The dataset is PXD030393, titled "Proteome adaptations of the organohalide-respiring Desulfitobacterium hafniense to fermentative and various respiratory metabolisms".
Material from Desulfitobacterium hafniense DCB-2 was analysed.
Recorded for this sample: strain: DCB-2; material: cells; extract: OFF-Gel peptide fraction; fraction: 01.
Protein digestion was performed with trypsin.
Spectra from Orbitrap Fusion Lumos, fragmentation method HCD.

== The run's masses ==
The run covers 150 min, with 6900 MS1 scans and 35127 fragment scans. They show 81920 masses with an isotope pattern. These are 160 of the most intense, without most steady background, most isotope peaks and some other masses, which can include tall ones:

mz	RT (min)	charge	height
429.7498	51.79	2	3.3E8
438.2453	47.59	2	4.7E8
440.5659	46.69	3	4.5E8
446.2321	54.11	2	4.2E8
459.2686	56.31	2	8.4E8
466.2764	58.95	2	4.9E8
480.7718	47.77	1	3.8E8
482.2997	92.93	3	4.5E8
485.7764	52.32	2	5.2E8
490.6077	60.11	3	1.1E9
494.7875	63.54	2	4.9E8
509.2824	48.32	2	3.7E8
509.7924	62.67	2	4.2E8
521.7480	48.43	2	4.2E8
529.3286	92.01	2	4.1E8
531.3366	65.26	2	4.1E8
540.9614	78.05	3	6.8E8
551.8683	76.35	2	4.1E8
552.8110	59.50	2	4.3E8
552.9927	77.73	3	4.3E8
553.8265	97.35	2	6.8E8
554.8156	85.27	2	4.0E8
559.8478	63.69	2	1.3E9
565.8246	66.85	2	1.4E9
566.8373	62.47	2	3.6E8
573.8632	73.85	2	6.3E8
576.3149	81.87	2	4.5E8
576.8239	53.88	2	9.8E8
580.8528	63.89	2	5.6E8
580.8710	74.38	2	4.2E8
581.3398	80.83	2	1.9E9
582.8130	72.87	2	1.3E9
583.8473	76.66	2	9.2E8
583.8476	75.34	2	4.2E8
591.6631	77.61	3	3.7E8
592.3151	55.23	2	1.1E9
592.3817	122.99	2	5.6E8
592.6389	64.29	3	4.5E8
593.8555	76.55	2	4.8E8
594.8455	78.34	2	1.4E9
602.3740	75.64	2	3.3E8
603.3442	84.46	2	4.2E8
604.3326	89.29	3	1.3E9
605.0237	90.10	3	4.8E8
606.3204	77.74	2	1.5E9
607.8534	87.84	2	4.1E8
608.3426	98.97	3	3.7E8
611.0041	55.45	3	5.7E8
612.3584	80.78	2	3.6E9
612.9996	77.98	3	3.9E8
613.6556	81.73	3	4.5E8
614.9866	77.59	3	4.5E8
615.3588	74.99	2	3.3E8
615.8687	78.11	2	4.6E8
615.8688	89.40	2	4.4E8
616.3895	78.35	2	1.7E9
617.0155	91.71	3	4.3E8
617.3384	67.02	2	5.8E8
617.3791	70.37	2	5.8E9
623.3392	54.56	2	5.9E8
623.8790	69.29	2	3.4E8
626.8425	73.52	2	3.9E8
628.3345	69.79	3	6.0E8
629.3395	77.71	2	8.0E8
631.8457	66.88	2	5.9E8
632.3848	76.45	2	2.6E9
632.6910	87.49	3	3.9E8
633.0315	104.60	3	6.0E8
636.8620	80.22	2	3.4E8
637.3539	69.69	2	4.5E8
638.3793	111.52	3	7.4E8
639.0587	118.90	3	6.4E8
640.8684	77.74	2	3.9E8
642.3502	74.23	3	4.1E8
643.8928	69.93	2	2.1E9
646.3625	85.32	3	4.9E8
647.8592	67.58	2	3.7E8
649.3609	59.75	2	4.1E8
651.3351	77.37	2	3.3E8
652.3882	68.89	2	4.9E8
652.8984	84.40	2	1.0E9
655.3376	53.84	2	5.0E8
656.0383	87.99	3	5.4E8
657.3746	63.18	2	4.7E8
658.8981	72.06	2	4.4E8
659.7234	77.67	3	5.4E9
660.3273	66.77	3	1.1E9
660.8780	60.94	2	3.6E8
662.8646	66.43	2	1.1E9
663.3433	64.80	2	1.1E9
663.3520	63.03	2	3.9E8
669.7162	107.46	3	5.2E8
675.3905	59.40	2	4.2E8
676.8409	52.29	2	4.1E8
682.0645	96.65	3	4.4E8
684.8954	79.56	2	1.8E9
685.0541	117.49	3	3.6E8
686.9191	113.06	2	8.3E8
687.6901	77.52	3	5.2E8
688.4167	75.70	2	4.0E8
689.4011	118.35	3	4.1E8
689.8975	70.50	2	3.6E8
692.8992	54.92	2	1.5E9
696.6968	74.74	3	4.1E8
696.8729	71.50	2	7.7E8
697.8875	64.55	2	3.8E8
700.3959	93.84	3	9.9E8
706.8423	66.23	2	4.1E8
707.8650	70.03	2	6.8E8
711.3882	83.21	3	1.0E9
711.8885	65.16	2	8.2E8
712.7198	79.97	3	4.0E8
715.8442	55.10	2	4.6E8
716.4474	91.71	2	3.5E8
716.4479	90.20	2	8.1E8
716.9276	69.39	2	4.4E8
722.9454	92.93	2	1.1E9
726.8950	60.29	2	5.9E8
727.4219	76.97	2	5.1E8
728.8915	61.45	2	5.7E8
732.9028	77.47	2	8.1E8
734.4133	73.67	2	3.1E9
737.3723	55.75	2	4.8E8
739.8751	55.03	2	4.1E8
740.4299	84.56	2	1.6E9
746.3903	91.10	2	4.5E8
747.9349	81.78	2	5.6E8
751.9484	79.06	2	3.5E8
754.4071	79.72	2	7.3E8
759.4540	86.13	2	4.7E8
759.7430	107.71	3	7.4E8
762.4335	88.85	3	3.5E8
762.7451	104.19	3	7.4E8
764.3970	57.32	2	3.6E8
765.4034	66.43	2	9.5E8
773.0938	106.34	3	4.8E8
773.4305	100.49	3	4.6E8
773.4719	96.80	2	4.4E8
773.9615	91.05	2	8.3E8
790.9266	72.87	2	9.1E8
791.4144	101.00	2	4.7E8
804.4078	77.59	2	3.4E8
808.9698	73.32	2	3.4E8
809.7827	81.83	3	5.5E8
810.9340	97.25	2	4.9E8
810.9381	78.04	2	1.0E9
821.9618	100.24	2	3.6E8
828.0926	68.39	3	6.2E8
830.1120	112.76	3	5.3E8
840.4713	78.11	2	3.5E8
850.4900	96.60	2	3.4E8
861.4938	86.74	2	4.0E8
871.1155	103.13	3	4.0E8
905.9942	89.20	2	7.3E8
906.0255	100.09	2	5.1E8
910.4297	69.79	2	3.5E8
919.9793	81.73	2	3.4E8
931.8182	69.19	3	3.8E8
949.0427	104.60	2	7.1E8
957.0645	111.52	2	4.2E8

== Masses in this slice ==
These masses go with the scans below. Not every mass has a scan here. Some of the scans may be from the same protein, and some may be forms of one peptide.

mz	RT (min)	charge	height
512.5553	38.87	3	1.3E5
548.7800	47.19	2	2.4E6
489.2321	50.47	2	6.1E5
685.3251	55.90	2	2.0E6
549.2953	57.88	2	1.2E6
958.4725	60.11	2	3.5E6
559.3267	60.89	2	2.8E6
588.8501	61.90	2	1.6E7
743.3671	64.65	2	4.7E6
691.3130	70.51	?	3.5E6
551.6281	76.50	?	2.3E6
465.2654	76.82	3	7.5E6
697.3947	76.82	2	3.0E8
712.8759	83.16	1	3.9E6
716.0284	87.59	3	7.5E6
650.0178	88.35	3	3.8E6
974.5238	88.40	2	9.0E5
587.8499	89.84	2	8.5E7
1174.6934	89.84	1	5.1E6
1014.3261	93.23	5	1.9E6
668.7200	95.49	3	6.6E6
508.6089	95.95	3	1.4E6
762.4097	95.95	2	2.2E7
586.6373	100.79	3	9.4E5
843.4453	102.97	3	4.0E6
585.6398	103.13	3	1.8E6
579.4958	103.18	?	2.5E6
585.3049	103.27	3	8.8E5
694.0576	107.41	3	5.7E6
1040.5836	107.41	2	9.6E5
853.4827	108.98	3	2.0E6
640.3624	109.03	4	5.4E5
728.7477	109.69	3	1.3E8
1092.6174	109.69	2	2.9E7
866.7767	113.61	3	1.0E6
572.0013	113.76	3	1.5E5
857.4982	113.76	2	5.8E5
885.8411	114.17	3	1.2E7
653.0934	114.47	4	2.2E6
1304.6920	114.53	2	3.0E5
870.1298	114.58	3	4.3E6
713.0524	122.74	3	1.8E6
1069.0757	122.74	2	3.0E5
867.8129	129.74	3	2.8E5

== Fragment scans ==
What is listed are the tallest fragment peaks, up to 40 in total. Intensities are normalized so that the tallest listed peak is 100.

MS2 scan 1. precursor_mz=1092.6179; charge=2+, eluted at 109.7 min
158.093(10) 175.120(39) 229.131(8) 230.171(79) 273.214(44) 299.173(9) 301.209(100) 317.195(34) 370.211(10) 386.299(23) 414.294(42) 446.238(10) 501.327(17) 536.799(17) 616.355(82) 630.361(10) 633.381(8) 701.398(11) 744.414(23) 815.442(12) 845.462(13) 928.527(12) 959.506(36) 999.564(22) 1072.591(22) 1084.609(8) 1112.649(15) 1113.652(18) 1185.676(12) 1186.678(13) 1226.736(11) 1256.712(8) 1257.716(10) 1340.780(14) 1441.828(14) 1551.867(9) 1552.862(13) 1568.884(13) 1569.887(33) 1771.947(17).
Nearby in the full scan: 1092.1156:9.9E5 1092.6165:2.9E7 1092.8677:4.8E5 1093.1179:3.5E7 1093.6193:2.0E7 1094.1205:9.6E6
Best match: [TMT6plex]-AISDQTNLLALNAAIEAAR (99%)
Identified fragments: y1 175.120 | y3 317.195 | y4 446.238 | y6 630.361 | y7 701.398 | y8 815.442 | y9 928.527 | y10 999.564 | y11 1112.649 | y15 1568.884 | b1 301.209 | b2 414.294 | b3 501.327 | b4 616.355 | b5 744.414 | b6 845.462 | b7 959.506 | b8 1072.591 | b9 1185.676 | b10 1256.712 | y1-17 158.093 | y2-17 229.131 | y15-17 1551.867 | a1 273.214 | a2 386.299 | internal ALN 299.173 | internal ALNA 370.211 | intact tag 230.171 | y11 13C 1113.652 | b9 13C 1186.678 | b10 13C 1257.716 | y15-17 13C 1552.862

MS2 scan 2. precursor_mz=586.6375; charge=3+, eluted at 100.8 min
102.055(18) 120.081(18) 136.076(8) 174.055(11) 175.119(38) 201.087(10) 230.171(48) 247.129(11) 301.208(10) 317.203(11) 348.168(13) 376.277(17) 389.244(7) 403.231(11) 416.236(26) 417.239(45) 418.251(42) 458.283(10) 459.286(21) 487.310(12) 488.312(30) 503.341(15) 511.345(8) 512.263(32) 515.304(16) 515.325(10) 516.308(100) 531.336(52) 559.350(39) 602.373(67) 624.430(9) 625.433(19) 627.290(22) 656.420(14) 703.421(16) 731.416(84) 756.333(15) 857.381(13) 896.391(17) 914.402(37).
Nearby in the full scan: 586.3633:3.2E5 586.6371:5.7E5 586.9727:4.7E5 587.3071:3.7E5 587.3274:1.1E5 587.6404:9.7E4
Best match: [TMT6plex]-STIAELGTEDFW[Trp->Kynurenin]R (90%)
Identified fragments: y1 175.119 | y3 512.263 | y4 627.290 | y5 756.333 | y6 857.381 | y7 914.402 | b1 317.203 | b2 418.251 | b3 531.336 | b4 602.373 | b5 731.416 | y2-17 348.168 | y7-18 896.391 | a3 503.341 | a5 703.421 | internal AE 201.087 | imm. E 102.055 | imm. F 120.081 | intact tag 230.171

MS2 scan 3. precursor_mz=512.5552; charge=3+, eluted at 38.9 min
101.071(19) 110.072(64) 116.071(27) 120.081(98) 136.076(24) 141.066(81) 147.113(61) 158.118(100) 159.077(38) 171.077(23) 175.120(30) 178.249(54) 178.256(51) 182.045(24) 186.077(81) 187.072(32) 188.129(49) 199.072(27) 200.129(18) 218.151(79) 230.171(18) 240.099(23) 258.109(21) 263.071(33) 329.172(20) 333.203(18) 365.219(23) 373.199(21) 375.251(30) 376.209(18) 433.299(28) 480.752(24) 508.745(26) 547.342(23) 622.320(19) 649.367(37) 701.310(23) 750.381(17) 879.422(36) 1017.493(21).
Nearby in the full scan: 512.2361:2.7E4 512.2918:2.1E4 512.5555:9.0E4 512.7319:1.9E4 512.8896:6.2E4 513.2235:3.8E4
Best match: unknown

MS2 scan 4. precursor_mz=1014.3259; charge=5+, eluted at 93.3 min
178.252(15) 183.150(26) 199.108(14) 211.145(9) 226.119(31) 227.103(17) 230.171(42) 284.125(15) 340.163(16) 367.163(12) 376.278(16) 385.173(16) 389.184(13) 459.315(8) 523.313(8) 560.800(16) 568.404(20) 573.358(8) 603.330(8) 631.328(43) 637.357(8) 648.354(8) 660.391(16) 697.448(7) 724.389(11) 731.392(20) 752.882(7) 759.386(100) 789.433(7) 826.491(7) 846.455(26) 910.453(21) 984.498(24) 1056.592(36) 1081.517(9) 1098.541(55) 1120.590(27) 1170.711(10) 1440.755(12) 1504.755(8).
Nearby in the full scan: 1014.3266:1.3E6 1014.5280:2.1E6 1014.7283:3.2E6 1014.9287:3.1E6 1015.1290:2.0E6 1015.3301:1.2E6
Best match: [TMT6plex]-TNGEQPQNPSTGQTQQEEPLK[TMT6plex]PQYLTPIPEGTPLGESNM[Oxidation]K[TMT6plex] (90%)
Identified fragments: y1 376.278 | y2 523.313 | y3 637.357 | y4 724.389 | y6 910.453 | y8 1120.590 | y8(2+) 560.800 | y12 1504.755 | y12(2+) 752.882 | b4 631.328 | b5 759.386 | b7 984.498 | b8 1098.541 | y2-64 459.315 | y3-64 573.358 | y4-64 660.391 | y5-64 789.433 | y6-64 846.455 | y8-64 1056.592 | y12-64 1440.755 | b8-17 1081.517 | a4 603.330 | a5 731.392 | internal PL-28 183.150 | internal TP 199.108 | internal PL 211.145 | internal QP 226.119 | internal EP 227.103 | internal PEG 284.125 | internal PQN 340.163 | internal PEGT 385.173 | internal PQY 389.184 | internal PLK[TMT6plex] 568.404 | internal EPLK[TMT6plex] 697.448 | intact tag 230.171

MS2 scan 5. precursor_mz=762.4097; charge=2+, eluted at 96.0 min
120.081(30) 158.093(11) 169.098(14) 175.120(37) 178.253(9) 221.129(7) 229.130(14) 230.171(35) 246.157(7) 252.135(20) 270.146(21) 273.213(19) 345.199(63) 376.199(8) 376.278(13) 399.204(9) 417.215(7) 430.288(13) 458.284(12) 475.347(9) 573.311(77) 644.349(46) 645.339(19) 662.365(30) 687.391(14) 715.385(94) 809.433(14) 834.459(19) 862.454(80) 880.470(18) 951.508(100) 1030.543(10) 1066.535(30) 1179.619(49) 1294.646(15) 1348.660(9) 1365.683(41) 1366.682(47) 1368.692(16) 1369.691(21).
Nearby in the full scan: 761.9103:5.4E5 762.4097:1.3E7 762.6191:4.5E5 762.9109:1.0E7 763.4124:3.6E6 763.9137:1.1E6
Best match: [TMT6plex]-DIDAAFPATFAR (99%)
Identified fragments: y1 175.120 | y2 246.157 | y6 662.365 | y7 809.433 | y8 880.470 | y9 951.508 | y10 1066.535 | y11 1179.619 | b1 345.199 | b2 458.284 | b3 573.311 | b4 644.349 | b5 715.385 | b6 862.454 | b8 1030.543 | y1-17 158.093 | y2-17 229.130 | y3-17 376.199 | y6-17 645.339 | a2 430.288 | a5 687.391 | a6 834.459 | internal PA 169.098 | internal PAT-18 252.135 | internal PAT 270.146 | internal FPAT 417.215 | imm. F 120.081 | intact tag 230.171

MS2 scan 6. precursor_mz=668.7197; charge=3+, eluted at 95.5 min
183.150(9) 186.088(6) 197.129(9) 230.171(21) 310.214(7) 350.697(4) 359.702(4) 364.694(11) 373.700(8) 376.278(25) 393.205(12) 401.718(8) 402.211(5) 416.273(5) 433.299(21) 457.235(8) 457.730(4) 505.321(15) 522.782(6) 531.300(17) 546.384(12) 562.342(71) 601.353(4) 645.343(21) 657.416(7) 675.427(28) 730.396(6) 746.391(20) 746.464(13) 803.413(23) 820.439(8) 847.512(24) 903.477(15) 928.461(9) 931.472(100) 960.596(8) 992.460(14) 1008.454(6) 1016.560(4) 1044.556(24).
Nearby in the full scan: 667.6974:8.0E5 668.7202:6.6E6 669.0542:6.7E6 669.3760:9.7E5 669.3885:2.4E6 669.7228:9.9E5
Best match: [TMT6plex]-SVDNTGQIITALGEK[TMT6plex] (99%)
Identified fragments: y1 376.278 | y2 505.321 | y3 562.342 | y4 675.427 | y5 746.464 | y6 847.512 | y7 960.596 | b2 416.273 | b3 531.300 | b4 645.343 | b5 746.391 | b6 803.413 | b7 931.472 | b8 1044.556 | y4-18 657.416 | a7 903.477 | a8 1016.560 | internal GQ 186.088 | intact tag 230.171

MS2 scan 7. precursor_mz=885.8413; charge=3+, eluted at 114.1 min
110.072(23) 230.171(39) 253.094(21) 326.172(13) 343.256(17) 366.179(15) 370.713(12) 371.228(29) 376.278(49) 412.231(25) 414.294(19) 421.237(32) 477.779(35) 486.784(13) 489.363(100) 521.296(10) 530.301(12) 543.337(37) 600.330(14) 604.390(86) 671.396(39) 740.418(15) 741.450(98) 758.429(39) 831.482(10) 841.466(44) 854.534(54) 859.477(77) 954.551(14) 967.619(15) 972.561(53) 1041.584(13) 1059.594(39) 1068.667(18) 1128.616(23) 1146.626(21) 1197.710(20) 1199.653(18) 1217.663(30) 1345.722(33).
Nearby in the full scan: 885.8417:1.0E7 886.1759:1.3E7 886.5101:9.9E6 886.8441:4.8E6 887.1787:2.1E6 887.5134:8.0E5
Best match: [TMT6plex]-LAEQSTLSSAQIETIIHDIK[TMT6plex] (99%)
Identified fragments: y1 376.278 | y2 489.363 | y3 604.390 | y4 741.450 | y4(2+) 371.228 | y5 854.534 | y6 967.619 | y7 1068.667 | y8 1197.710 | b1 343.256 | b2 414.294 | b3 543.337 | b4 671.396 | b5 758.429 | b6 859.477 | b7 972.561 | b8 1059.594 | b9 1146.626 | b10 1217.663 | b11 1345.722 | b5-18 740.418 | b6-18 841.466 | b7-18 954.551 | b8-18 1041.584 | b9-18 1128.616 | b10-18 1199.653 | a6 831.482 | internal HD 253.094 | internal IHD 366.179 | imm. H 110.072 | intact tag 230.171

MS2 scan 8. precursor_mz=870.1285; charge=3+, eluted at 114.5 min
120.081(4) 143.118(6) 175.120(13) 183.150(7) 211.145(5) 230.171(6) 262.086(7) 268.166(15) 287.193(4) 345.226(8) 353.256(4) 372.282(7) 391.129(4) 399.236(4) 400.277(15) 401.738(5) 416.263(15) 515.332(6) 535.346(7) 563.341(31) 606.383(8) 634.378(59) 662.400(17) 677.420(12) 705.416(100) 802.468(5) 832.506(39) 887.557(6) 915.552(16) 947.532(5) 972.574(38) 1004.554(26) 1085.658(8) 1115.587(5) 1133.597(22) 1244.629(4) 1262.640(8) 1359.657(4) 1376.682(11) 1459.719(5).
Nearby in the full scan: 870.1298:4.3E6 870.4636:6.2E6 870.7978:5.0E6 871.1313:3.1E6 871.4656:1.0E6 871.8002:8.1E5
Best match: [TMT6plex]-GLYAAPLGIM[Oxidation]NEEGDGIFVAGIR (99%)
Identified fragments: y1 175.120 | y3 345.226 | y4 416.263 | y5 515.332 | y6 662.400 | y8 832.506 | y9 947.532 | y10 1004.554 | y11 1133.597 | y12 1262.640 | y13 1376.682 | b1 287.193 | b2 400.277 | b3 563.341 | b4 634.378 | b5 705.416 | b6 802.468 | b7 915.552 | b8 972.574 | b9 1085.658 | y4-17 399.236 | y11-18 1115.587 | y12-18 1244.629 | y13-17 1359.657 | y14-64 1459.719 | a2 372.282 | a3 535.346 | a4 606.383 | a5 677.420 | a7 887.557 | internal PL-28 183.150 | internal PL 211.145 | internal M[Oxidation]N 262.086 | internal PLG 268.166 | internal M[Oxidation]NE 391.129 | imm. F 120.081 | intact tag 230.171

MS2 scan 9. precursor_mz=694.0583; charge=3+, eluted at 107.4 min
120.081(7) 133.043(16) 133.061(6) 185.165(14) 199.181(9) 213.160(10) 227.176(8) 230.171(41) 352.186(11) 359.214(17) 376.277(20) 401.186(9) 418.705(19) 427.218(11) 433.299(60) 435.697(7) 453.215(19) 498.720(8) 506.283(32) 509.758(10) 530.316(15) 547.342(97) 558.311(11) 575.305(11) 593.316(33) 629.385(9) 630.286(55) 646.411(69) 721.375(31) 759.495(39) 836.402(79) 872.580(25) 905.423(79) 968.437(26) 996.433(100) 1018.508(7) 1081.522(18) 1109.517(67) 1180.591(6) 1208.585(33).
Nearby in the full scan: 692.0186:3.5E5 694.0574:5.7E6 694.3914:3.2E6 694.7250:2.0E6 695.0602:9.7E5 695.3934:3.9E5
Best match: [TMT6plex]-EFSQDC[Carbamidomethyl]LVILVNGK[TMT6plex] (99%)
Identified fragments: y1 376.277 | y2 433.299 | y3 547.342 | y4 646.411 | y5 759.495 | y6 872.580 | b1 359.214 | b2 506.283 | b3 593.316 | b4 721.375 | b5 836.402 | b6 996.433 | b7 1109.517 | b8 1208.585 | y3-17 530.316 | y4-17 629.385 | b3-18 575.305 | a6 968.437 | a7 1081.522 | a8 1180.591 | internal LV-28 185.165 | internal IL-28 199.181 | internal LV 213.160 | internal IL 227.176 | imm. F 120.081 | imm. C(cam) 133.043 | intact tag 230.171

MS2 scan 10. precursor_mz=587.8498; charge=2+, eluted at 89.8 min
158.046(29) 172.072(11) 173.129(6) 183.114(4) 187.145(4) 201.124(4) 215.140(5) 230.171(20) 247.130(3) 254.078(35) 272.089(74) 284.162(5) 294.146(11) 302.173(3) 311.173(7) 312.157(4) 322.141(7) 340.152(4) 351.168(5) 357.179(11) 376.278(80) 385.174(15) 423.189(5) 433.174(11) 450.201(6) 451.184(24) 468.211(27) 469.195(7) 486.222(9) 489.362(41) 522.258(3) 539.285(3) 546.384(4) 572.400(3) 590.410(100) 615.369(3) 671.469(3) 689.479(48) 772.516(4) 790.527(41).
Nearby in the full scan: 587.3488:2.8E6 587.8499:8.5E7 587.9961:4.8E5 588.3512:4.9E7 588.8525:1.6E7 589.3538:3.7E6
Best match: [Acetyl]-VNETVTIK[TMT6plex] (99%)
Identified fragments: y1 376.278 | y2 489.362 | y3 590.410 | y4 689.479 | y5 790.527 | b3 385.174 | b4 486.222 | y3-18 572.400 | y4-18 671.469 | y5-18 772.516 | b4-18 468.211 | b4-17 469.195 | a3 357.179 | internal TV-28 173.129 | internal TV-18 183.114 | internal TI-28 187.145 | internal TV 201.124 | internal TI 215.140 | internal TVT-18 284.162 | internal TVT 302.173 | intact tag 230.171

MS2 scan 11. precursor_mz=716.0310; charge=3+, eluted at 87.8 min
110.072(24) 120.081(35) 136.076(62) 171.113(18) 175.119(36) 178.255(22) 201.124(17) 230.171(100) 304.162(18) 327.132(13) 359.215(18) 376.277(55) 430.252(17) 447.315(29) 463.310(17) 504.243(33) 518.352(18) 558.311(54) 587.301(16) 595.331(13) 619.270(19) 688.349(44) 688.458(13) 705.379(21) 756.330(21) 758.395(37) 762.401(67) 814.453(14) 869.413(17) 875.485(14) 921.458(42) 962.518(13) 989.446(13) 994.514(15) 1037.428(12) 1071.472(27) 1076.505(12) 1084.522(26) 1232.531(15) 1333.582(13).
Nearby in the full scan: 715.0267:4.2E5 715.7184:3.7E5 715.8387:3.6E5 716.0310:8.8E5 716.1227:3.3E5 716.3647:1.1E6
Best match: [TMT6plex]-EAQFGISLSDIHDAEER (99%)
Identified fragments: y1 175.119 | y2 304.162 | y4 504.243 | y5 619.270 | y6 756.330 | y7 869.413 | y9 1071.472 | b1 359.215 | b2 430.252 | b3 558.311 | b4 705.379 | b5 762.401 | b6 875.485 | b7 962.518 | b4-17 688.349 | internal GI 171.113 | internal IS 201.124 | imm. H 110.072 | imm. F 120.081 | intact tag 230.171

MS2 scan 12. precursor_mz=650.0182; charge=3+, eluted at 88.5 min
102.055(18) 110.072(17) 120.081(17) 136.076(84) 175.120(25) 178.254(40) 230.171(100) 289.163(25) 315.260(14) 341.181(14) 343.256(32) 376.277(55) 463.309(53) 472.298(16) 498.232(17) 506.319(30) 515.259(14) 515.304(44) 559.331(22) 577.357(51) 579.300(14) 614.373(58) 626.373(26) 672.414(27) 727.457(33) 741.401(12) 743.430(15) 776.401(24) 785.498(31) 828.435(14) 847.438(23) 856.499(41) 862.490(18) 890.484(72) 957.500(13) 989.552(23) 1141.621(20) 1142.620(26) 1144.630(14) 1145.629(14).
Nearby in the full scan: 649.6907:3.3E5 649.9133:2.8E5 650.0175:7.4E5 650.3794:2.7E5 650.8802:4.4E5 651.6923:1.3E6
Best match: [TMT6plex]-GVEVIEYTSDYSK[TMT6plex] (99%)
Identified fragments: y1 376.277 | y2 463.309 | y3 626.373 | y4 741.401 | y5 828.435 | b3 515.304 | b4 614.373 | b5 727.457 | b6 856.499 | imm. E 102.055 | imm. Y 136.076 | intact tag 230.171

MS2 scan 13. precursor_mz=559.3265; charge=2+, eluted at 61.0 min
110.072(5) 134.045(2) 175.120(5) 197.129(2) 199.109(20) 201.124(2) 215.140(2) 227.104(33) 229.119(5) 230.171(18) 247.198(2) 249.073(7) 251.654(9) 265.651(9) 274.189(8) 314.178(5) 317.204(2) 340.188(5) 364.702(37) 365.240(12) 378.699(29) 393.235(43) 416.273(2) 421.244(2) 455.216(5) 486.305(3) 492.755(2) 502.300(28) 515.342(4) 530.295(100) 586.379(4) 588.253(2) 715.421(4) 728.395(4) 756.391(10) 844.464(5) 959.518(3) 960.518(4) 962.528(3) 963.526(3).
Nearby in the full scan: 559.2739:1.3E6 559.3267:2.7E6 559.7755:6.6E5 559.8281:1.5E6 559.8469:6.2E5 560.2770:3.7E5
Best match: [TMT6plex]-SVVAEEVR (90%)
Identified fragments: y1 175.120 | y2 274.189 | b1 317.204 | b2 416.273 | b3 515.342 | b4 586.379 | b5 715.421 | b6 844.464 | intact tag 230.171

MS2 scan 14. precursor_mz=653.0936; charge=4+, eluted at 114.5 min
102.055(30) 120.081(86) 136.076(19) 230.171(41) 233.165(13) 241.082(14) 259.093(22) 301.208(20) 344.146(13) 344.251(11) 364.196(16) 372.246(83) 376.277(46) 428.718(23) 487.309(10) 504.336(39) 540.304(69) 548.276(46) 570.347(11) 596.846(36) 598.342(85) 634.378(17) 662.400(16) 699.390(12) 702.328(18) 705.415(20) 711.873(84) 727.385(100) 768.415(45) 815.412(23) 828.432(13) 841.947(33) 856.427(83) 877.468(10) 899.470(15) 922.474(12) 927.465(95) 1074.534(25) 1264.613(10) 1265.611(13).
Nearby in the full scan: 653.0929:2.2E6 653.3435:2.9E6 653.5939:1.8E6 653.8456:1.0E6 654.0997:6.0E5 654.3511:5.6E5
Best match: [TMT6plex]-GLYAAPLGIM[Oxidation]N[Deamidated]EEGDGIFVAGIR (35%)
Identified fragments: y6 662.400 | b4 634.378 | b5 705.415 | imm. E 102.055 | imm. F 120.081 | imm. Y 136.076 | intact tag 230.171

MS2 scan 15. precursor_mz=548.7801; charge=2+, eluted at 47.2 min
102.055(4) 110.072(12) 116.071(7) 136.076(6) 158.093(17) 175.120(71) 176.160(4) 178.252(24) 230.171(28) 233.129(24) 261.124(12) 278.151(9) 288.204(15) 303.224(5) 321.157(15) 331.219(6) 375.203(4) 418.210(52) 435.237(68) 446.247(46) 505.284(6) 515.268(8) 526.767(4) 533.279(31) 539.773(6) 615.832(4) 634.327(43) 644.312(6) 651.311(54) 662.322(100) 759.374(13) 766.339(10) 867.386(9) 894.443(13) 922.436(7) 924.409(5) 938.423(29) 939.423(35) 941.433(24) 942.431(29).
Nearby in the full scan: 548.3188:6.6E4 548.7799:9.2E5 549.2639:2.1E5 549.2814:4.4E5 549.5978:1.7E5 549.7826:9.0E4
Best match: [TMT6plex]-TDSEPYR (99%)
Identified fragments: y1 175.120 | y3 435.237 | y5 651.311 | y6 766.339 | b1 331.219 | b2 446.247 | b3 533.279 | b4 662.322 | b5 759.374 | b6 922.436 | y1-17 158.093 | y2-17 321.157 | y3-17 418.210 | b3-18 515.268 | b4-18 644.312 | a1 303.224 | a3 505.284 | a4 634.327 | a6 894.443 | precursor-18(2+) 539.773 | internal PY-28 233.129 | internal PY 261.124 | imm. E 102.055 | imm. Y 136.076 | intact tag 230.171

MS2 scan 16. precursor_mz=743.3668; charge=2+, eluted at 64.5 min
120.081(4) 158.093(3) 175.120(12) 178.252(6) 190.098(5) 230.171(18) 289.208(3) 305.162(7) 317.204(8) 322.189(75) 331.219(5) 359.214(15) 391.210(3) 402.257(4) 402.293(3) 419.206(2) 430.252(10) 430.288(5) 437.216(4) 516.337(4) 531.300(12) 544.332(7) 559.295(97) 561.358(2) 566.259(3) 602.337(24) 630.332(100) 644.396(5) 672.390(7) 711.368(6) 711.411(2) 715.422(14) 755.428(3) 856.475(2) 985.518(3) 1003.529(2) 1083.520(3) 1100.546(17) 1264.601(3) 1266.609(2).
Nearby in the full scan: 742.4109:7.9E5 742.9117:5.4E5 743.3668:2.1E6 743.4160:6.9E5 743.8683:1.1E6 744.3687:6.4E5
Best match: [TMT6plex]-SLNQM[Oxidation]TEN[Deamidated]FR (99%)
Identified fragments: y1 175.120 | y2 322.189 | y3 437.216 | y4 566.259 | b1 317.204 | b2 430.288 | b3 544.332 | b4 672.390 | y1-17 158.093 | y2-17 305.162 | y3-18 419.206 | b5-64 755.428 | b6-64 856.475 | b7-64 985.518 | b8-64 1100.546 | a1 289.208 | a2 402.293 | a3 516.337 | a4 644.396 | precursor-64(2+) 711.368 | imm. F 120.081 | intact tag 230.171

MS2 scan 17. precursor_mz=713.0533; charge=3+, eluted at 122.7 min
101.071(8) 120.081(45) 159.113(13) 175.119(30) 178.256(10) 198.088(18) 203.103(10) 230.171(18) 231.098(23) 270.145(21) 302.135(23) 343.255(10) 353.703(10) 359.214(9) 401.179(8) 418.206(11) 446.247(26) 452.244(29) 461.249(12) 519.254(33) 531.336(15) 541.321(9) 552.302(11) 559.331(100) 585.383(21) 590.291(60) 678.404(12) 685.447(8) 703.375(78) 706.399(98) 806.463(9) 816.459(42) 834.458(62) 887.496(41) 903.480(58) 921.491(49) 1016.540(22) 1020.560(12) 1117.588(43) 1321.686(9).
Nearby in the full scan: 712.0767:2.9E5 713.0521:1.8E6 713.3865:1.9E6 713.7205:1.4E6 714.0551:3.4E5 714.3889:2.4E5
Best match: [TMT6plex]-ESLFQSVTEAIIATNER (99%)
Identified fragments: y1 175.119 | y3 418.206 | y4 519.254 | y5 590.291 | y6 703.375 | y7 816.459 | y8 887.496 | y9 1016.540 | y10 1117.588 | b1 359.214 | b2 446.247 | b3 559.331 | b4 706.399 | b5 834.458 | b6 921.491 | b7 1020.560 | b10 1321.686 | y3-17 401.179 | b3-18 541.321 | b6-18 903.480 | a3 531.336 | a4 678.404 | a5 806.463 | internal TE-28 203.103 | internal TE 231.098 | internal TEA 302.135 | imm. Q 101.071 | imm. F 120.081 | intact tag 230.171

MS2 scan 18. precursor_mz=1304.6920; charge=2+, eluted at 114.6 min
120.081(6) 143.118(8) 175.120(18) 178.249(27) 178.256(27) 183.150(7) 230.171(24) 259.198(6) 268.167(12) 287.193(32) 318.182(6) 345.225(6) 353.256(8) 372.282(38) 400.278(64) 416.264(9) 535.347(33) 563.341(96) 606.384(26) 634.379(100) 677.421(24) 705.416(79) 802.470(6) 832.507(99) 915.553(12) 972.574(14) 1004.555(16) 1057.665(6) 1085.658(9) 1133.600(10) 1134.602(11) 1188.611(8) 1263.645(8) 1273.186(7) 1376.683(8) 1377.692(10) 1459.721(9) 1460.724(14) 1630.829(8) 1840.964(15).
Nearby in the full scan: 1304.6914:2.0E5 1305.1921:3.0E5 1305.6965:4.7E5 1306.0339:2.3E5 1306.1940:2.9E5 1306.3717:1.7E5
Same neutral mass as scan 8, in a different charge state and at about the same time. Recurring here: that scan's b9, y1, y3, y4, y8, y10, y11 and y13.
Best match: [TMT6plex]-GLYAAPLGIM[Oxidation]NEEGDGIFVAGIR (99%)
Identified fragments: y1 175.120 | y3 345.225 | y4 416.264 | y8 832.507 | y10 1004.555 | y11 1133.600 | y13 1376.683 | b1 287.193 | b2 400.278 | b3 563.341 | b4 634.379 | b5 705.416 | b6 802.470 | b7 915.553 | b8 972.574 | b9 1085.658 | y14-64 1459.721 | a1 259.198 | a2 372.282 | a3 535.347 | a4 606.384 | a5 677.421 | a9 1057.665 | internal PLG 268.167 | internal GIF 318.182 | imm. F 120.081 | intact tag 230.171 | y11 13C 1134.602 | y13 13C 1377.692 | y14-64 13C 1460.724

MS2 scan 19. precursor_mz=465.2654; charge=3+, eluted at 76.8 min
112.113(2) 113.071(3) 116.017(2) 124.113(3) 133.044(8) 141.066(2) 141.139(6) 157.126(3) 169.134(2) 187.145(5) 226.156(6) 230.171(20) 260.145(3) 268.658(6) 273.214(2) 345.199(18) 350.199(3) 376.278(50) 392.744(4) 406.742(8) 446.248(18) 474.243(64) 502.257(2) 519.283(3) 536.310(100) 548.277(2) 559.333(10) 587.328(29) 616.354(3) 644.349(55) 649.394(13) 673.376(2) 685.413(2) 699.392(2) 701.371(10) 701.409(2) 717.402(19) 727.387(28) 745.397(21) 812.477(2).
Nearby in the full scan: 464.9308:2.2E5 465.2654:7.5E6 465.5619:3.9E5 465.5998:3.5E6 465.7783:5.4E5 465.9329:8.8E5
Best match: [TMT6plex]-DELGTLC[Carbamidomethyl]K[TMT6plex] (99%)
Identified fragments: y1 376.278 | y2 536.310 | y2(2+) 268.658 | y3 649.394 | b1 345.199 | b2 474.243 | b3 587.328 | b4 644.349 | b5 745.397 | y2-17 519.283 | y2-17(2+) 260.145 | b5-18 727.387 | a2 446.248 | a3 559.333 | a4 616.354 | a5 717.402 | imm. C(cam) 133.044 | intact tag 230.171

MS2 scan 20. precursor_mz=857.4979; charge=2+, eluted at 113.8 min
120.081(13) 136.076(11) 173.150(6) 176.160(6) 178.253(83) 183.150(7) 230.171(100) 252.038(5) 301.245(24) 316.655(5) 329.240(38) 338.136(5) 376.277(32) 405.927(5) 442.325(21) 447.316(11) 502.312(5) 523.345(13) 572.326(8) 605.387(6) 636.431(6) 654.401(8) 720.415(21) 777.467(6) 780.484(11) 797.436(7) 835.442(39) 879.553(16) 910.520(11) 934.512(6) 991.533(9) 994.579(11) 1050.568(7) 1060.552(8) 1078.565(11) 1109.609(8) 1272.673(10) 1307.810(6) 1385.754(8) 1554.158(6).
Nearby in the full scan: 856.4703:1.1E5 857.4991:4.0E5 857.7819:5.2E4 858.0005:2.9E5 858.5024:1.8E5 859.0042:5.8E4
Best match: [TMT6plex]-VLYDDVGSLFK[TMT6plex] (99%)
Identified fragments: y1 376.277 | y2 523.345 | y3 636.431 | y5 780.484 | y6 879.553 | y7 994.579 | y8 1109.609 | y9 1272.673 | y10 1385.754 | b1 329.240 | b2 442.325 | b3 605.387 | b4 720.415 | b5 835.442 | b6 934.512 | b7 991.533 | b8 1078.565 | b8-18 1060.552 | a1 301.245 | a8 1050.568 | imm. F 120.081 | imm. Y 136.076 | intact tag 230.171

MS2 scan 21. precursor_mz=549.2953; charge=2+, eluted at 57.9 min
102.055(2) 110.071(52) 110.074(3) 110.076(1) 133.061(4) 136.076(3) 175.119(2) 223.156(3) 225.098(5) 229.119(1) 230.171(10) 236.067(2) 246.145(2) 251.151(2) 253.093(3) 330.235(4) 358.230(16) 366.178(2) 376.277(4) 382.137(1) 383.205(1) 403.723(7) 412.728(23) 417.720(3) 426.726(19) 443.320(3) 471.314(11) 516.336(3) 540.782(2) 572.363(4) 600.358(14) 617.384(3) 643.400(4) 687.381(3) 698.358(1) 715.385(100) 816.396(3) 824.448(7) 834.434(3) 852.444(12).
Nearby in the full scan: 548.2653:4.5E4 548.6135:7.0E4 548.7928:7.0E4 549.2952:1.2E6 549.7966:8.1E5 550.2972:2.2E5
Best match: [TMT6plex]-QIEDHIN (99%)
Identified fragments: y1 133.061 | y2 246.145 | y3 383.205 | b1 358.230 | b2 471.314 | b3 600.358 | b4 715.385 | b5 852.444 | b5(2+) 426.726 | y2-17 229.119 | y3-17 366.178 | b4-17 698.358 | b5-18 834.434 | b5-18(2+) 417.720 | a1 330.235 | a2 443.320 | a3 572.363 | a5 824.448 | precursor-17(2+) 540.782 | internal HI-28 223.156 | internal DH-28 225.098 | internal HI 251.151 | internal DH 253.093 | internal EDH 382.137 | imm. E 102.055 | imm. H 110.071 | intact tag 230.171

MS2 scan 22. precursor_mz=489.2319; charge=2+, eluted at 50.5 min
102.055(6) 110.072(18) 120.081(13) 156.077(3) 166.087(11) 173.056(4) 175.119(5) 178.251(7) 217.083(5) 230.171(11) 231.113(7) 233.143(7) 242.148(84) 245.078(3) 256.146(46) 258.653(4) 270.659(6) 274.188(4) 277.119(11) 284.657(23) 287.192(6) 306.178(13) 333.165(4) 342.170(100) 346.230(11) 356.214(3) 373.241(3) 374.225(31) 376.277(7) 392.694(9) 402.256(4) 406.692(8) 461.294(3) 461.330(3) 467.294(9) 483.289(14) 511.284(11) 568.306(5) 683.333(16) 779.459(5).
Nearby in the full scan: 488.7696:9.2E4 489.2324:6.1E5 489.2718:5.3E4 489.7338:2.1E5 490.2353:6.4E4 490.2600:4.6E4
Best match: [TMT6plex]-GSHGDEF (98%)
Identified fragments: y1 166.087 | b1 287.192 | b2 374.225 | b3 511.284 | b4 568.306 | b4(2+) 284.657 | b5 683.333 | b5(2+) 342.170 | b6(2+) 406.692 | y2-18 277.119 | b2-18 356.214 | b5-18(2+) 333.165 | a2 346.230 | a3 483.289 | internal GD 173.056 | internal DE-28 217.083 | internal DE 245.078 | imm. E 102.055 | imm. H 110.072 | imm. F 120.081 | intact tag 230.171

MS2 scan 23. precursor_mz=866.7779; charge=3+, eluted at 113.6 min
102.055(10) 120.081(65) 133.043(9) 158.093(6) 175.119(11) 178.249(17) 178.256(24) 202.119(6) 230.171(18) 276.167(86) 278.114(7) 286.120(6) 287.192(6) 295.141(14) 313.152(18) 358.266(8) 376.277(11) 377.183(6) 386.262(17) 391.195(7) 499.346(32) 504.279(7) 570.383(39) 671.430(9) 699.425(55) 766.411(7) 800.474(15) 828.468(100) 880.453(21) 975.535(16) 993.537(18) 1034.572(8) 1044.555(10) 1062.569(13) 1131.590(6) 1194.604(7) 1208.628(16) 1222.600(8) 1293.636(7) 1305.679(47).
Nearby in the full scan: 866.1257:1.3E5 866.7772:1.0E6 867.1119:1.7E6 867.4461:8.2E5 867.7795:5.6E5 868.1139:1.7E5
Best match: [TMT6plex]-GVLAEEFSC[Carbamidomethyl]APSQINYVLDTR (99%)
Identified fragments: y1 175.119 | y2 276.167 | y3 391.195 | y4 504.279 | y6 766.411 | y7 880.453 | y8 993.537 | y10 1208.628 | y11 1305.679 | b1 287.192 | b2 386.262 | b3 499.346 | b4 570.383 | b5 699.425 | b6 828.468 | b7 975.535 | b8 1062.569 | b9 1222.600 | b10 1293.636 | y1-17 158.093 | b8-18 1044.555 | a2 358.266 | a5 671.430 | a6 800.474 | a8 1034.572 | a9 1194.604 | internal NY 278.114 | internal PSQ-18 295.141 | internal PSQ 313.152 | internal NYV 377.183 | imm. E 102.055 | imm. F 120.081 | imm. C(cam) 133.043 | intact tag 230.171

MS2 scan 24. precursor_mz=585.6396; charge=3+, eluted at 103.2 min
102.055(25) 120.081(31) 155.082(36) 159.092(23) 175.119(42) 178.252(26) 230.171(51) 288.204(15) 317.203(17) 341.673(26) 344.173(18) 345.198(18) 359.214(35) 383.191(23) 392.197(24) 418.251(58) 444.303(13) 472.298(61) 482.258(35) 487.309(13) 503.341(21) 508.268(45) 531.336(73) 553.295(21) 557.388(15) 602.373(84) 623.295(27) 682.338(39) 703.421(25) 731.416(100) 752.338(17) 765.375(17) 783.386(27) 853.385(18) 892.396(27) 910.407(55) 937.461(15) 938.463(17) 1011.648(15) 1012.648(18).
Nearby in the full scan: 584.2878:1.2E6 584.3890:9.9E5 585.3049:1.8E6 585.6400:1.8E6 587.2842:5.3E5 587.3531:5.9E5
Best match: [TMT6plex]-STIAELGTEDFWR picked at isotope +1 (99%)
Identified fragments: y1 175.119 | y3 508.268 | y4 623.295 | y5 752.338 | y6 853.385 | y7 910.407 | b1 317.203 | b2 418.251 | b3 531.336 | b4 602.373 | b5 731.416 | y2-17 344.173 | y7-18 892.396 | a3 503.341 | a5 703.421 | imm. E 102.055 | imm. F 120.081 | imm. W 159.092 | intact tag 230.171

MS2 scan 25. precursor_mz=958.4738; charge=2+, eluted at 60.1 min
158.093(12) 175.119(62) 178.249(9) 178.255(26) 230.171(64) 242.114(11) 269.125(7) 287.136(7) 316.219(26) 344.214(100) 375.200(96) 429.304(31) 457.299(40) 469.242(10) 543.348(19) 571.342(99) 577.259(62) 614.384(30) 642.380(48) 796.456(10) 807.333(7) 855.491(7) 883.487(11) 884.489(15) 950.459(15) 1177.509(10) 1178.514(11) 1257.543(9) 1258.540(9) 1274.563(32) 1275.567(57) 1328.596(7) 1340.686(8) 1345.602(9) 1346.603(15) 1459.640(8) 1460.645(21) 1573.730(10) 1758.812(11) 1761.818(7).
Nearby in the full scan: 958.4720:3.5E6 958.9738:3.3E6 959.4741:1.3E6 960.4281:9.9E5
Best match: [TMT6plex]-NLNAPGSVQNDSDAER (99%)
Identified fragments: y1 175.119 | y3 375.200 | y5 577.259 | y11 1177.509 | y12 1274.563 | y13 1345.602 | y14 1459.640 | b1 344.214 | b2 457.299 | b3 571.342 | b4 642.380 | b6 796.456 | b7 883.487 | y1-17 158.093 | y2-17 287.136 | y12-17 1257.543 | a1 316.219 | a2 429.304 | a3 543.348 | a4 614.384 | a7 855.491 | internal PGS 242.114 | internal PGSVQ 469.242 | intact tag 230.171 | y11 13C 1178.514 | y12-17 13C 1258.540

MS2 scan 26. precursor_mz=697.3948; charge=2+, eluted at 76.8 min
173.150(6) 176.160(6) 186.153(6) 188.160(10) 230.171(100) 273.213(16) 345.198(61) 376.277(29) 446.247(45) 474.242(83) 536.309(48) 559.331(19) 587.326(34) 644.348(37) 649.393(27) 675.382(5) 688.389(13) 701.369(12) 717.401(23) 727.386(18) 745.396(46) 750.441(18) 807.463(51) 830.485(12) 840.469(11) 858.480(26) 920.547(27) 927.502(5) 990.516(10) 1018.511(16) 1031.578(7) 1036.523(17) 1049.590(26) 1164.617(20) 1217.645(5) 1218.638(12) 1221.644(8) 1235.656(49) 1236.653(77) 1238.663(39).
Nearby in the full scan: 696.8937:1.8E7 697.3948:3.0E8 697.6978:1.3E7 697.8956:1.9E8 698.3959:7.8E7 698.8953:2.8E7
Same neutral mass as scan 19, in a different charge state and at about the same time. Shared peaks include that scan's b1, b2, b3, b4, b5, y1, y2 and y3.
Best match: [TMT6plex]-DELGTLC[Carbamidomethyl]K[TMT6plex] (99%)
Identified fragments: y1 376.277 | y2 536.309 | y3 649.393 | y4 750.441 | y5 807.463 | y6 920.547 | y7 1049.590 | b1 345.198 | b2 474.242 | b3 587.326 | b4 644.348 | b5 745.396 | b6 858.480 | b7 1018.511 | y7-18 1031.578 | b5-18 727.386 | b6-18 840.469 | a2 446.247 | a3 559.331 | a5 717.401 | a6 830.485 | a7 990.516 | precursor-18(2+) 688.389 | intact tag 230.171

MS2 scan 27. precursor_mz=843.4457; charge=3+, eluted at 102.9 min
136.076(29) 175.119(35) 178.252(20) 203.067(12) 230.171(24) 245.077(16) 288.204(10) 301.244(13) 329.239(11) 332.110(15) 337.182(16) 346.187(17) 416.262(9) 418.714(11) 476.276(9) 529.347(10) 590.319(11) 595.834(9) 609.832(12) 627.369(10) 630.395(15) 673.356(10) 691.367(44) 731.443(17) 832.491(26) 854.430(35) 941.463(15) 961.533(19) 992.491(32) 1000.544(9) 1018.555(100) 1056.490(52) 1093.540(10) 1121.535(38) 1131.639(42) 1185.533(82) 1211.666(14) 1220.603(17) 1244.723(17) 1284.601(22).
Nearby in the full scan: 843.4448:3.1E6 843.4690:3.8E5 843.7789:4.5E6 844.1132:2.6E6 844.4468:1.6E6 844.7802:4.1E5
Best match: [TMT6plex]-VM[Oxidation]NTYSDEVLIGETTTLQLR (99%)
Identified fragments: y1 175.119 | y2 288.204 | y3 416.262 | y4 529.347 | y5 630.395 | y6 731.443 | y7 832.491 | y8 961.533 | y9 1018.555 | y10 1131.639 | y11 1244.723 | b1 329.239 | b2 476.276 | b3 590.319 | b4 691.367 | b5 854.430 | b6 941.463 | b7 1056.490 | b8 1185.533 | b9 1284.601 | y9-18 1000.544 | b4-64 627.369 | b4-18 673.356 | b7-64 992.491 | b8-64 1121.535 | b9-64 1220.603 | a1 301.244 | internal SD 203.067 | internal DE 245.077 | internal SDE 332.110 | imm. Y 136.076 | intact tag 230.171

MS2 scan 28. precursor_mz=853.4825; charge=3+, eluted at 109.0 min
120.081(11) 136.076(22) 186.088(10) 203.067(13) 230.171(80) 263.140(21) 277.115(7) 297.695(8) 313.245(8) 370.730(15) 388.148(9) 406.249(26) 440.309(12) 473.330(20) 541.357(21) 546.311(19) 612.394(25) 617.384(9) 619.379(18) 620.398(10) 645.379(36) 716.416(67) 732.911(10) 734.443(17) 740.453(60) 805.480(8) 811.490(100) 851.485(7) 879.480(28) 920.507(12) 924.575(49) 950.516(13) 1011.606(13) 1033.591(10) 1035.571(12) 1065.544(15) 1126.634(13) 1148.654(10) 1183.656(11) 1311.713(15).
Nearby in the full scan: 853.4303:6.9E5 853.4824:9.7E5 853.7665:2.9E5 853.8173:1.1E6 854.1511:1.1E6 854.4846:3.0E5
Best match: [TMT6plex]-PLTAQAISDGQVIDSVNFK[TMT6plex]P (99%)
Identified fragments: y2 473.330 | y3 620.398 | y4 734.443 | y7 1035.571 | y8 1148.654 | b2 440.309 | b3 541.357 | b4 612.394 | b5 740.453 | b6 811.490 | b7 924.575 | b8 1011.606 | b9 1126.634 | b10 1183.656 | b11 1311.713 | internal GQ 186.088 | internal SD 203.067 | internal SDGQ 388.148 | internal NFK[TMT6plex] 619.379 | imm. F 120.081 | intact tag 230.171

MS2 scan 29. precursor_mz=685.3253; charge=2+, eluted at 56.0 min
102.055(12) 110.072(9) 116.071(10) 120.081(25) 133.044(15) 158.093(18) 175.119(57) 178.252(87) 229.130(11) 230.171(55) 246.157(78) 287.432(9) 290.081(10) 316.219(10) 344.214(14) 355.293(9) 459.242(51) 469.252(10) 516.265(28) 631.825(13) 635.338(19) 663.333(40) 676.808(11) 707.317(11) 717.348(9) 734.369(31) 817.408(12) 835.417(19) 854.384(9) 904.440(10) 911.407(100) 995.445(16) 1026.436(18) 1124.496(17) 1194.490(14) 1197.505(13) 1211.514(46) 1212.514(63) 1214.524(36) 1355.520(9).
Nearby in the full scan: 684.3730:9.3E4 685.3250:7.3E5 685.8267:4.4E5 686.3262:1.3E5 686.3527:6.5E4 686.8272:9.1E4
Best match: [TMT6plex]-NDGFATC[Carbamidomethyl]EAR (99%)
Identified fragments: y1 175.119 | y2 246.157 | y6 707.317 | y7 854.384 | y8 911.407 | y9 1026.436 | b1 344.214 | b2 459.242 | b3 516.265 | b4 663.333 | b5 734.369 | b6 835.417 | b7 995.445 | b8 1124.496 | y1-17 158.093 | y2-17 229.130 | b5-17 717.348 | b6-18 817.408 | a1 316.219 | a4 635.338 | precursor-17(2+) 676.808 | internal C[Carbamidomethyl]E 290.081 | imm. E 102.055 | imm. F 120.081 | imm. C(cam) 133.044 | intact tag 230.171

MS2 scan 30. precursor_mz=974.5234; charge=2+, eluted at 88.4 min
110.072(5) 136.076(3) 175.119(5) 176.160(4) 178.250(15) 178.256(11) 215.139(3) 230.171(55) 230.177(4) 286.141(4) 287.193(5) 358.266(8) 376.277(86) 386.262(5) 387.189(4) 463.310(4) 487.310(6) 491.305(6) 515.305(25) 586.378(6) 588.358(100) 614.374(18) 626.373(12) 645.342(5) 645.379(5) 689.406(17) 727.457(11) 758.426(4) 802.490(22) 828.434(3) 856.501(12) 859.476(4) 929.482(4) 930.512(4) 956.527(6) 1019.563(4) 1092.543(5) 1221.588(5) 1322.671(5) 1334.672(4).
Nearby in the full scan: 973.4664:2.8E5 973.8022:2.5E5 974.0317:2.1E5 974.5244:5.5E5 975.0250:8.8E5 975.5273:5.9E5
Same neutral mass as scan 12, in a different charge state and at about the same time. The peaks in common include scan 12's b3, b4, b5, b6, y1, y2, y3 and y5.
Best match: [TMT6plex]-GVEVIEYTSDYSK[TMT6plex] (99%)
Identified fragments: y1 376.277 | y2 463.310 | y3 626.373 | y5 828.434 | y6 929.482 | y7 1092.543 | y8 1221.588 | y9 1334.672 | b1 287.193 | b2 386.262 | b3 515.305 | b4 614.374 | b5 727.457 | b6 856.501 | b7 1019.563 | b10 1322.671 | a2 358.266 | a3 487.310 | a4 586.378 | imm. Y 136.076 | intact tag 230.171

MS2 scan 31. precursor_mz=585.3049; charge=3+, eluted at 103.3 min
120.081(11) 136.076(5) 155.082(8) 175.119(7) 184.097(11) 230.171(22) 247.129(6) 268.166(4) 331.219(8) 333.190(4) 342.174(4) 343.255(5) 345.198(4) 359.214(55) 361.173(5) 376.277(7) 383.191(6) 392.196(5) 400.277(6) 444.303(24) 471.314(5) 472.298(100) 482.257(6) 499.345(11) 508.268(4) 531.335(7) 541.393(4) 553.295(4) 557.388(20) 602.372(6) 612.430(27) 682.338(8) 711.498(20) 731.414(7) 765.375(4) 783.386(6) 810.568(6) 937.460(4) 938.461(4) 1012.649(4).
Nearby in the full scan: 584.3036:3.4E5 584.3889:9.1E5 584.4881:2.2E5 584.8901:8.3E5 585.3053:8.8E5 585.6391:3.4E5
Compared with scan 2, this peptide measures about 4.00 Da lighter. The peaks in common include that scan's b3, b4, b5 and y1. Moved by the same mass: that scan's y3 to 508.268.
Best match: [TMT6plex]-STIAELGTEDFWR (60%)
Identified fragments: y1 175.119 | y3 508.268 | b3 531.335 | b4 602.372 | b5 731.414 | imm. F 120.081 | intact tag 230.171

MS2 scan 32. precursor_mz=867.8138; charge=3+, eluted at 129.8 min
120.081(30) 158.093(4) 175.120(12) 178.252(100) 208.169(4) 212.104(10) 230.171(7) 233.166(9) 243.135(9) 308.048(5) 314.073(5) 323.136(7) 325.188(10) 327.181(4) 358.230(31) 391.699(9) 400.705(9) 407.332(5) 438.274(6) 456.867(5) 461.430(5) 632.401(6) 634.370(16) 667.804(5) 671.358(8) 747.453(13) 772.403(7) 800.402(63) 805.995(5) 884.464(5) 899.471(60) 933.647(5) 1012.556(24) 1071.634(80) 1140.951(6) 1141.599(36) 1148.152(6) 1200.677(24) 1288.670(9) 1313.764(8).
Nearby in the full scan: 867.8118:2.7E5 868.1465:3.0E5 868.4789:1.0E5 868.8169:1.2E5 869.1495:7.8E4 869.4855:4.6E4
Best match: [TMT6plex]-QPESEVLEFIEPNLLFQALR (99%)
Identified fragments: y1 175.120 | y5 634.370 | y6 747.453 | y9 1071.634 | y10 1200.677 | y11 1313.764 | b1 358.230 | b4 671.358 | b5 800.402 | b6 899.471 | b7 1012.556 | b8 1141.599 | b9 1288.670 | y1-17 158.093 | a5 772.403 | internal PN 212.104 | internal LE 243.135 | internal PNL 325.188 | internal PNLL 438.274 | imm. F 120.081 | intact tag 230.171

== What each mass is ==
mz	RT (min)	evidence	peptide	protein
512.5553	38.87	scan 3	unknown	-
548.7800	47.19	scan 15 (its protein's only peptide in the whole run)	[TMT6plex]-TDSEPYR	Peptidase M56 BlaR1 (B8FR59) (rests on one peptide)
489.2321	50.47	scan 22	[TMT6plex]-GSHGDEF	Uncharacterized protein (B8G1S1)
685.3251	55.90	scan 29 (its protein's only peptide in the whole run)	[TMT6plex]-NDGFATC[Carbamidomethyl]EAR	Heme response regulator HssR (B8FPX2) (rests on one peptide)
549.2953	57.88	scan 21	[TMT6plex]-QIEDHIN	Methyl-accepting chemotaxis sensory transducer (B8FVG5)
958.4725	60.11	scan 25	[TMT6plex]-NLNAPGSVQNDSDAER	Uncharacterized protein (B8FZZ7)
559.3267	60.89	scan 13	[TMT6plex]-SVVAEEVR	Methyl-accepting chemotaxis sensory transducer (B8FVG5)
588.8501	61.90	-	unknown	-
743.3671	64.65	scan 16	[TMT6plex]-SLNQM[Oxidation]TEN[Deamidated]FR	Methyl-accepting chemotaxis sensory transducer (B8FVG5)
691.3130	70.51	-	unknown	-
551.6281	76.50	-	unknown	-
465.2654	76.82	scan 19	[TMT6plex]-DELGTLC[Carbamidomethyl]K[TMT6plex]	Methyl-accepting chemotaxis sensory transducer (B8FVG5)
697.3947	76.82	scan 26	[TMT6plex]-DELGTLC[Carbamidomethyl]K[TMT6plex]	Methyl-accepting chemotaxis sensory transducer (B8FVG5)
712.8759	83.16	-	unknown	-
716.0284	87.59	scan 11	[TMT6plex]-EAQFGISLSDIHDAEER	dsdA
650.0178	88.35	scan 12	[TMT6plex]-GVEVIEYTSDYSK[TMT6plex]	dsdA
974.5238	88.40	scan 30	[TMT6plex]-GVEVIEYTSDYSK[TMT6plex]	dsdA
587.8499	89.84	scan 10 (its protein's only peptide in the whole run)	[Acetyl]-VNETVTIK[TMT6plex]	Binding-protein-dependent transport systems inner membrane component (B8FQL3) (rests on one peptide)
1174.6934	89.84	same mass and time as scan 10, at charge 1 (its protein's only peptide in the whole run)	[Acetyl]-VNETVTIK[TMT6plex]	Binding-protein-dependent transport systems inner membrane component (B8FQL3) (rests on one peptide)
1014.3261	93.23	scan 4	[TMT6plex]-TNGEQPQNPSTGQTQQEEPLK[TMT6plex]PQYLTPIPEGTPLGESNM[Oxidation]K[TMT6plex]	Prokaryotic membrane lipoprotein lipid attachment site profile (B8FVQ8)
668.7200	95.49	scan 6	[TMT6plex]-SVDNTGQIITALGEK[TMT6plex]	Methyl-accepting chemotaxis sensory transducer (B8FVG5)
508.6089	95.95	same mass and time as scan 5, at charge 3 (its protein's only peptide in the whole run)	[TMT6plex]-DIDAAFPATFAR	chorismate mutase (B8FPI1) (rests on one peptide)
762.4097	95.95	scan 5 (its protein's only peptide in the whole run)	[TMT6plex]-DIDAAFPATFAR	chorismate mutase (B8FPI1) (rests on one peptide)
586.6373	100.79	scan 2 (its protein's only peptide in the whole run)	[TMT6plex]-STIAELGTEDFW[Trp->Kynurenin]R	pth (rests on one peptide)
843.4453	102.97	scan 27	[TMT6plex]-VM[Oxidation]NTYSDEVLIGETTTLQLR	isochorismate synthase (B8FTY7)
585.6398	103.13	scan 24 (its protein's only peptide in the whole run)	[TMT6plex]-STIAELGTEDFWR picked at isotope +1	pth (rests on one peptide)
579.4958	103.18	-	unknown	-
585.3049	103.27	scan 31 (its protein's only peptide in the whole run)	[TMT6plex]-STIAELGTEDFWR (uncertain)	pth, if the peptide is right (rests on one peptide)
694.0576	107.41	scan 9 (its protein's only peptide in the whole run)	[TMT6plex]-EFSQDC[Carbamidomethyl]LVILVNGK[TMT6plex]	Cytidine deaminase (B8FUL1) (rests on one peptide)
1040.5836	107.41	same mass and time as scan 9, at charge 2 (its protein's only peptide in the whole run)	[TMT6plex]-EFSQDC[Carbamidomethyl]LVILVNGK[TMT6plex]	Cytidine deaminase (B8FUL1) (rests on one peptide)
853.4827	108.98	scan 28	[TMT6plex]-PLTAQAISDGQVIDSVNFK[TMT6plex]P	Prokaryotic membrane lipoprotein lipid attachment site profile (B8FVQ8)
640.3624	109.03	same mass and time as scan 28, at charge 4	[TMT6plex]-PLTAQAISDGQVIDSVNFK[TMT6plex]P	Prokaryotic membrane lipoprotein lipid attachment site profile (B8FVQ8)
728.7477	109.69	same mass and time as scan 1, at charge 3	[TMT6plex]-AISDQTNLLALNAAIEAAR	Methyl-accepting chemotaxis sensory transducer (B8FVG5)
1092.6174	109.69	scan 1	[TMT6plex]-AISDQTNLLALNAAIEAAR	Methyl-accepting chemotaxis sensory transducer (B8FVG5)
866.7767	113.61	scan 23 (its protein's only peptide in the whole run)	[TMT6plex]-GVLAEEFSC[Carbamidomethyl]APSQINYVLDTR	Transcriptional regulator CtsR (B8G1T0) (rests on one peptide)
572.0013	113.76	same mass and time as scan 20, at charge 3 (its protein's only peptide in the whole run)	[TMT6plex]-VLYDDVGSLFK[TMT6plex]	Cardiolipin synthase (B8G229) (rests on one peptide)
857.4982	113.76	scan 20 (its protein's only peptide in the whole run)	[TMT6plex]-VLYDDVGSLFK[TMT6plex]	Cardiolipin synthase (B8G229) (rests on one peptide)
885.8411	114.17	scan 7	[TMT6plex]-LAEQSTLSSAQIETIIHDIK[TMT6plex]	Methyl-accepting chemotaxis sensory transducer (B8FVG5)
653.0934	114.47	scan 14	[TMT6plex]-GLYAAPLGIM[Oxidation]N[Deamidated]EEGDGIFVAGIR (only a guess)	isochorismate synthase (B8FTY7), if the peptide is right
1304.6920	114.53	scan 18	[TMT6plex]-GLYAAPLGIM[Oxidation]NEEGDGIFVAGIR	isochorismate synthase (B8FTY7)
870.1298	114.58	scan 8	[TMT6plex]-GLYAAPLGIM[Oxidation]NEEGDGIFVAGIR	isochorismate synthase (B8FTY7)
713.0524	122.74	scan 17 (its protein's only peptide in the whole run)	[TMT6plex]-ESLFQSVTEAIIATNER	histidine kinase (B8G182) (rests on one peptide)
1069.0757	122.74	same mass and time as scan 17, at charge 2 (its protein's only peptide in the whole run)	[TMT6plex]-ESLFQSVTEAIIATNER	histidine kinase (B8G182) (rests on one peptide)
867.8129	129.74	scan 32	[TMT6plex]-QPESEVLEFIEPNLLFQALR	Uncharacterized protein (B8G1S1)

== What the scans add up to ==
- Scans 1, 6, 7, 13, 16, 19, 21 and 26: 7 peptides of Methyl-accepting chemotaxis sensory transducer (Dhaf_4362, B8FVG5). These scans cover residues 118-135, 203-209, 242-256, 269-287, 296-303 and 305-324 of its 445 residues.
- Scans 4 and 28: 2 peptides of Prokaryotic membrane lipoprotein lipid attachment site profile (Dhaf_4456, B8FVQ8). These scans cover residues 25-64 and 121-140 of its 140 residues.
- Scans 8, 18 and 27: 2 peptides of isochorismate synthase (Dhaf_0469, B8FTY7). These scans cover residues 251-270 and 323-345 of its 386 residues. Scan 14 may belong here too.
- Scans 11, 12 and 30: 2 peptides of Probable D-serine dehydratase (dsdA, Q24WR0). These scans cover residues 39-55 and 206-218 of its 444 residues.
- Scans 22 and 32: 2 peptides of Uncharacterized protein (Dhaf_0377, B8G1S1). These scans cover residues 4-10 and 72-91 of its 175 residues.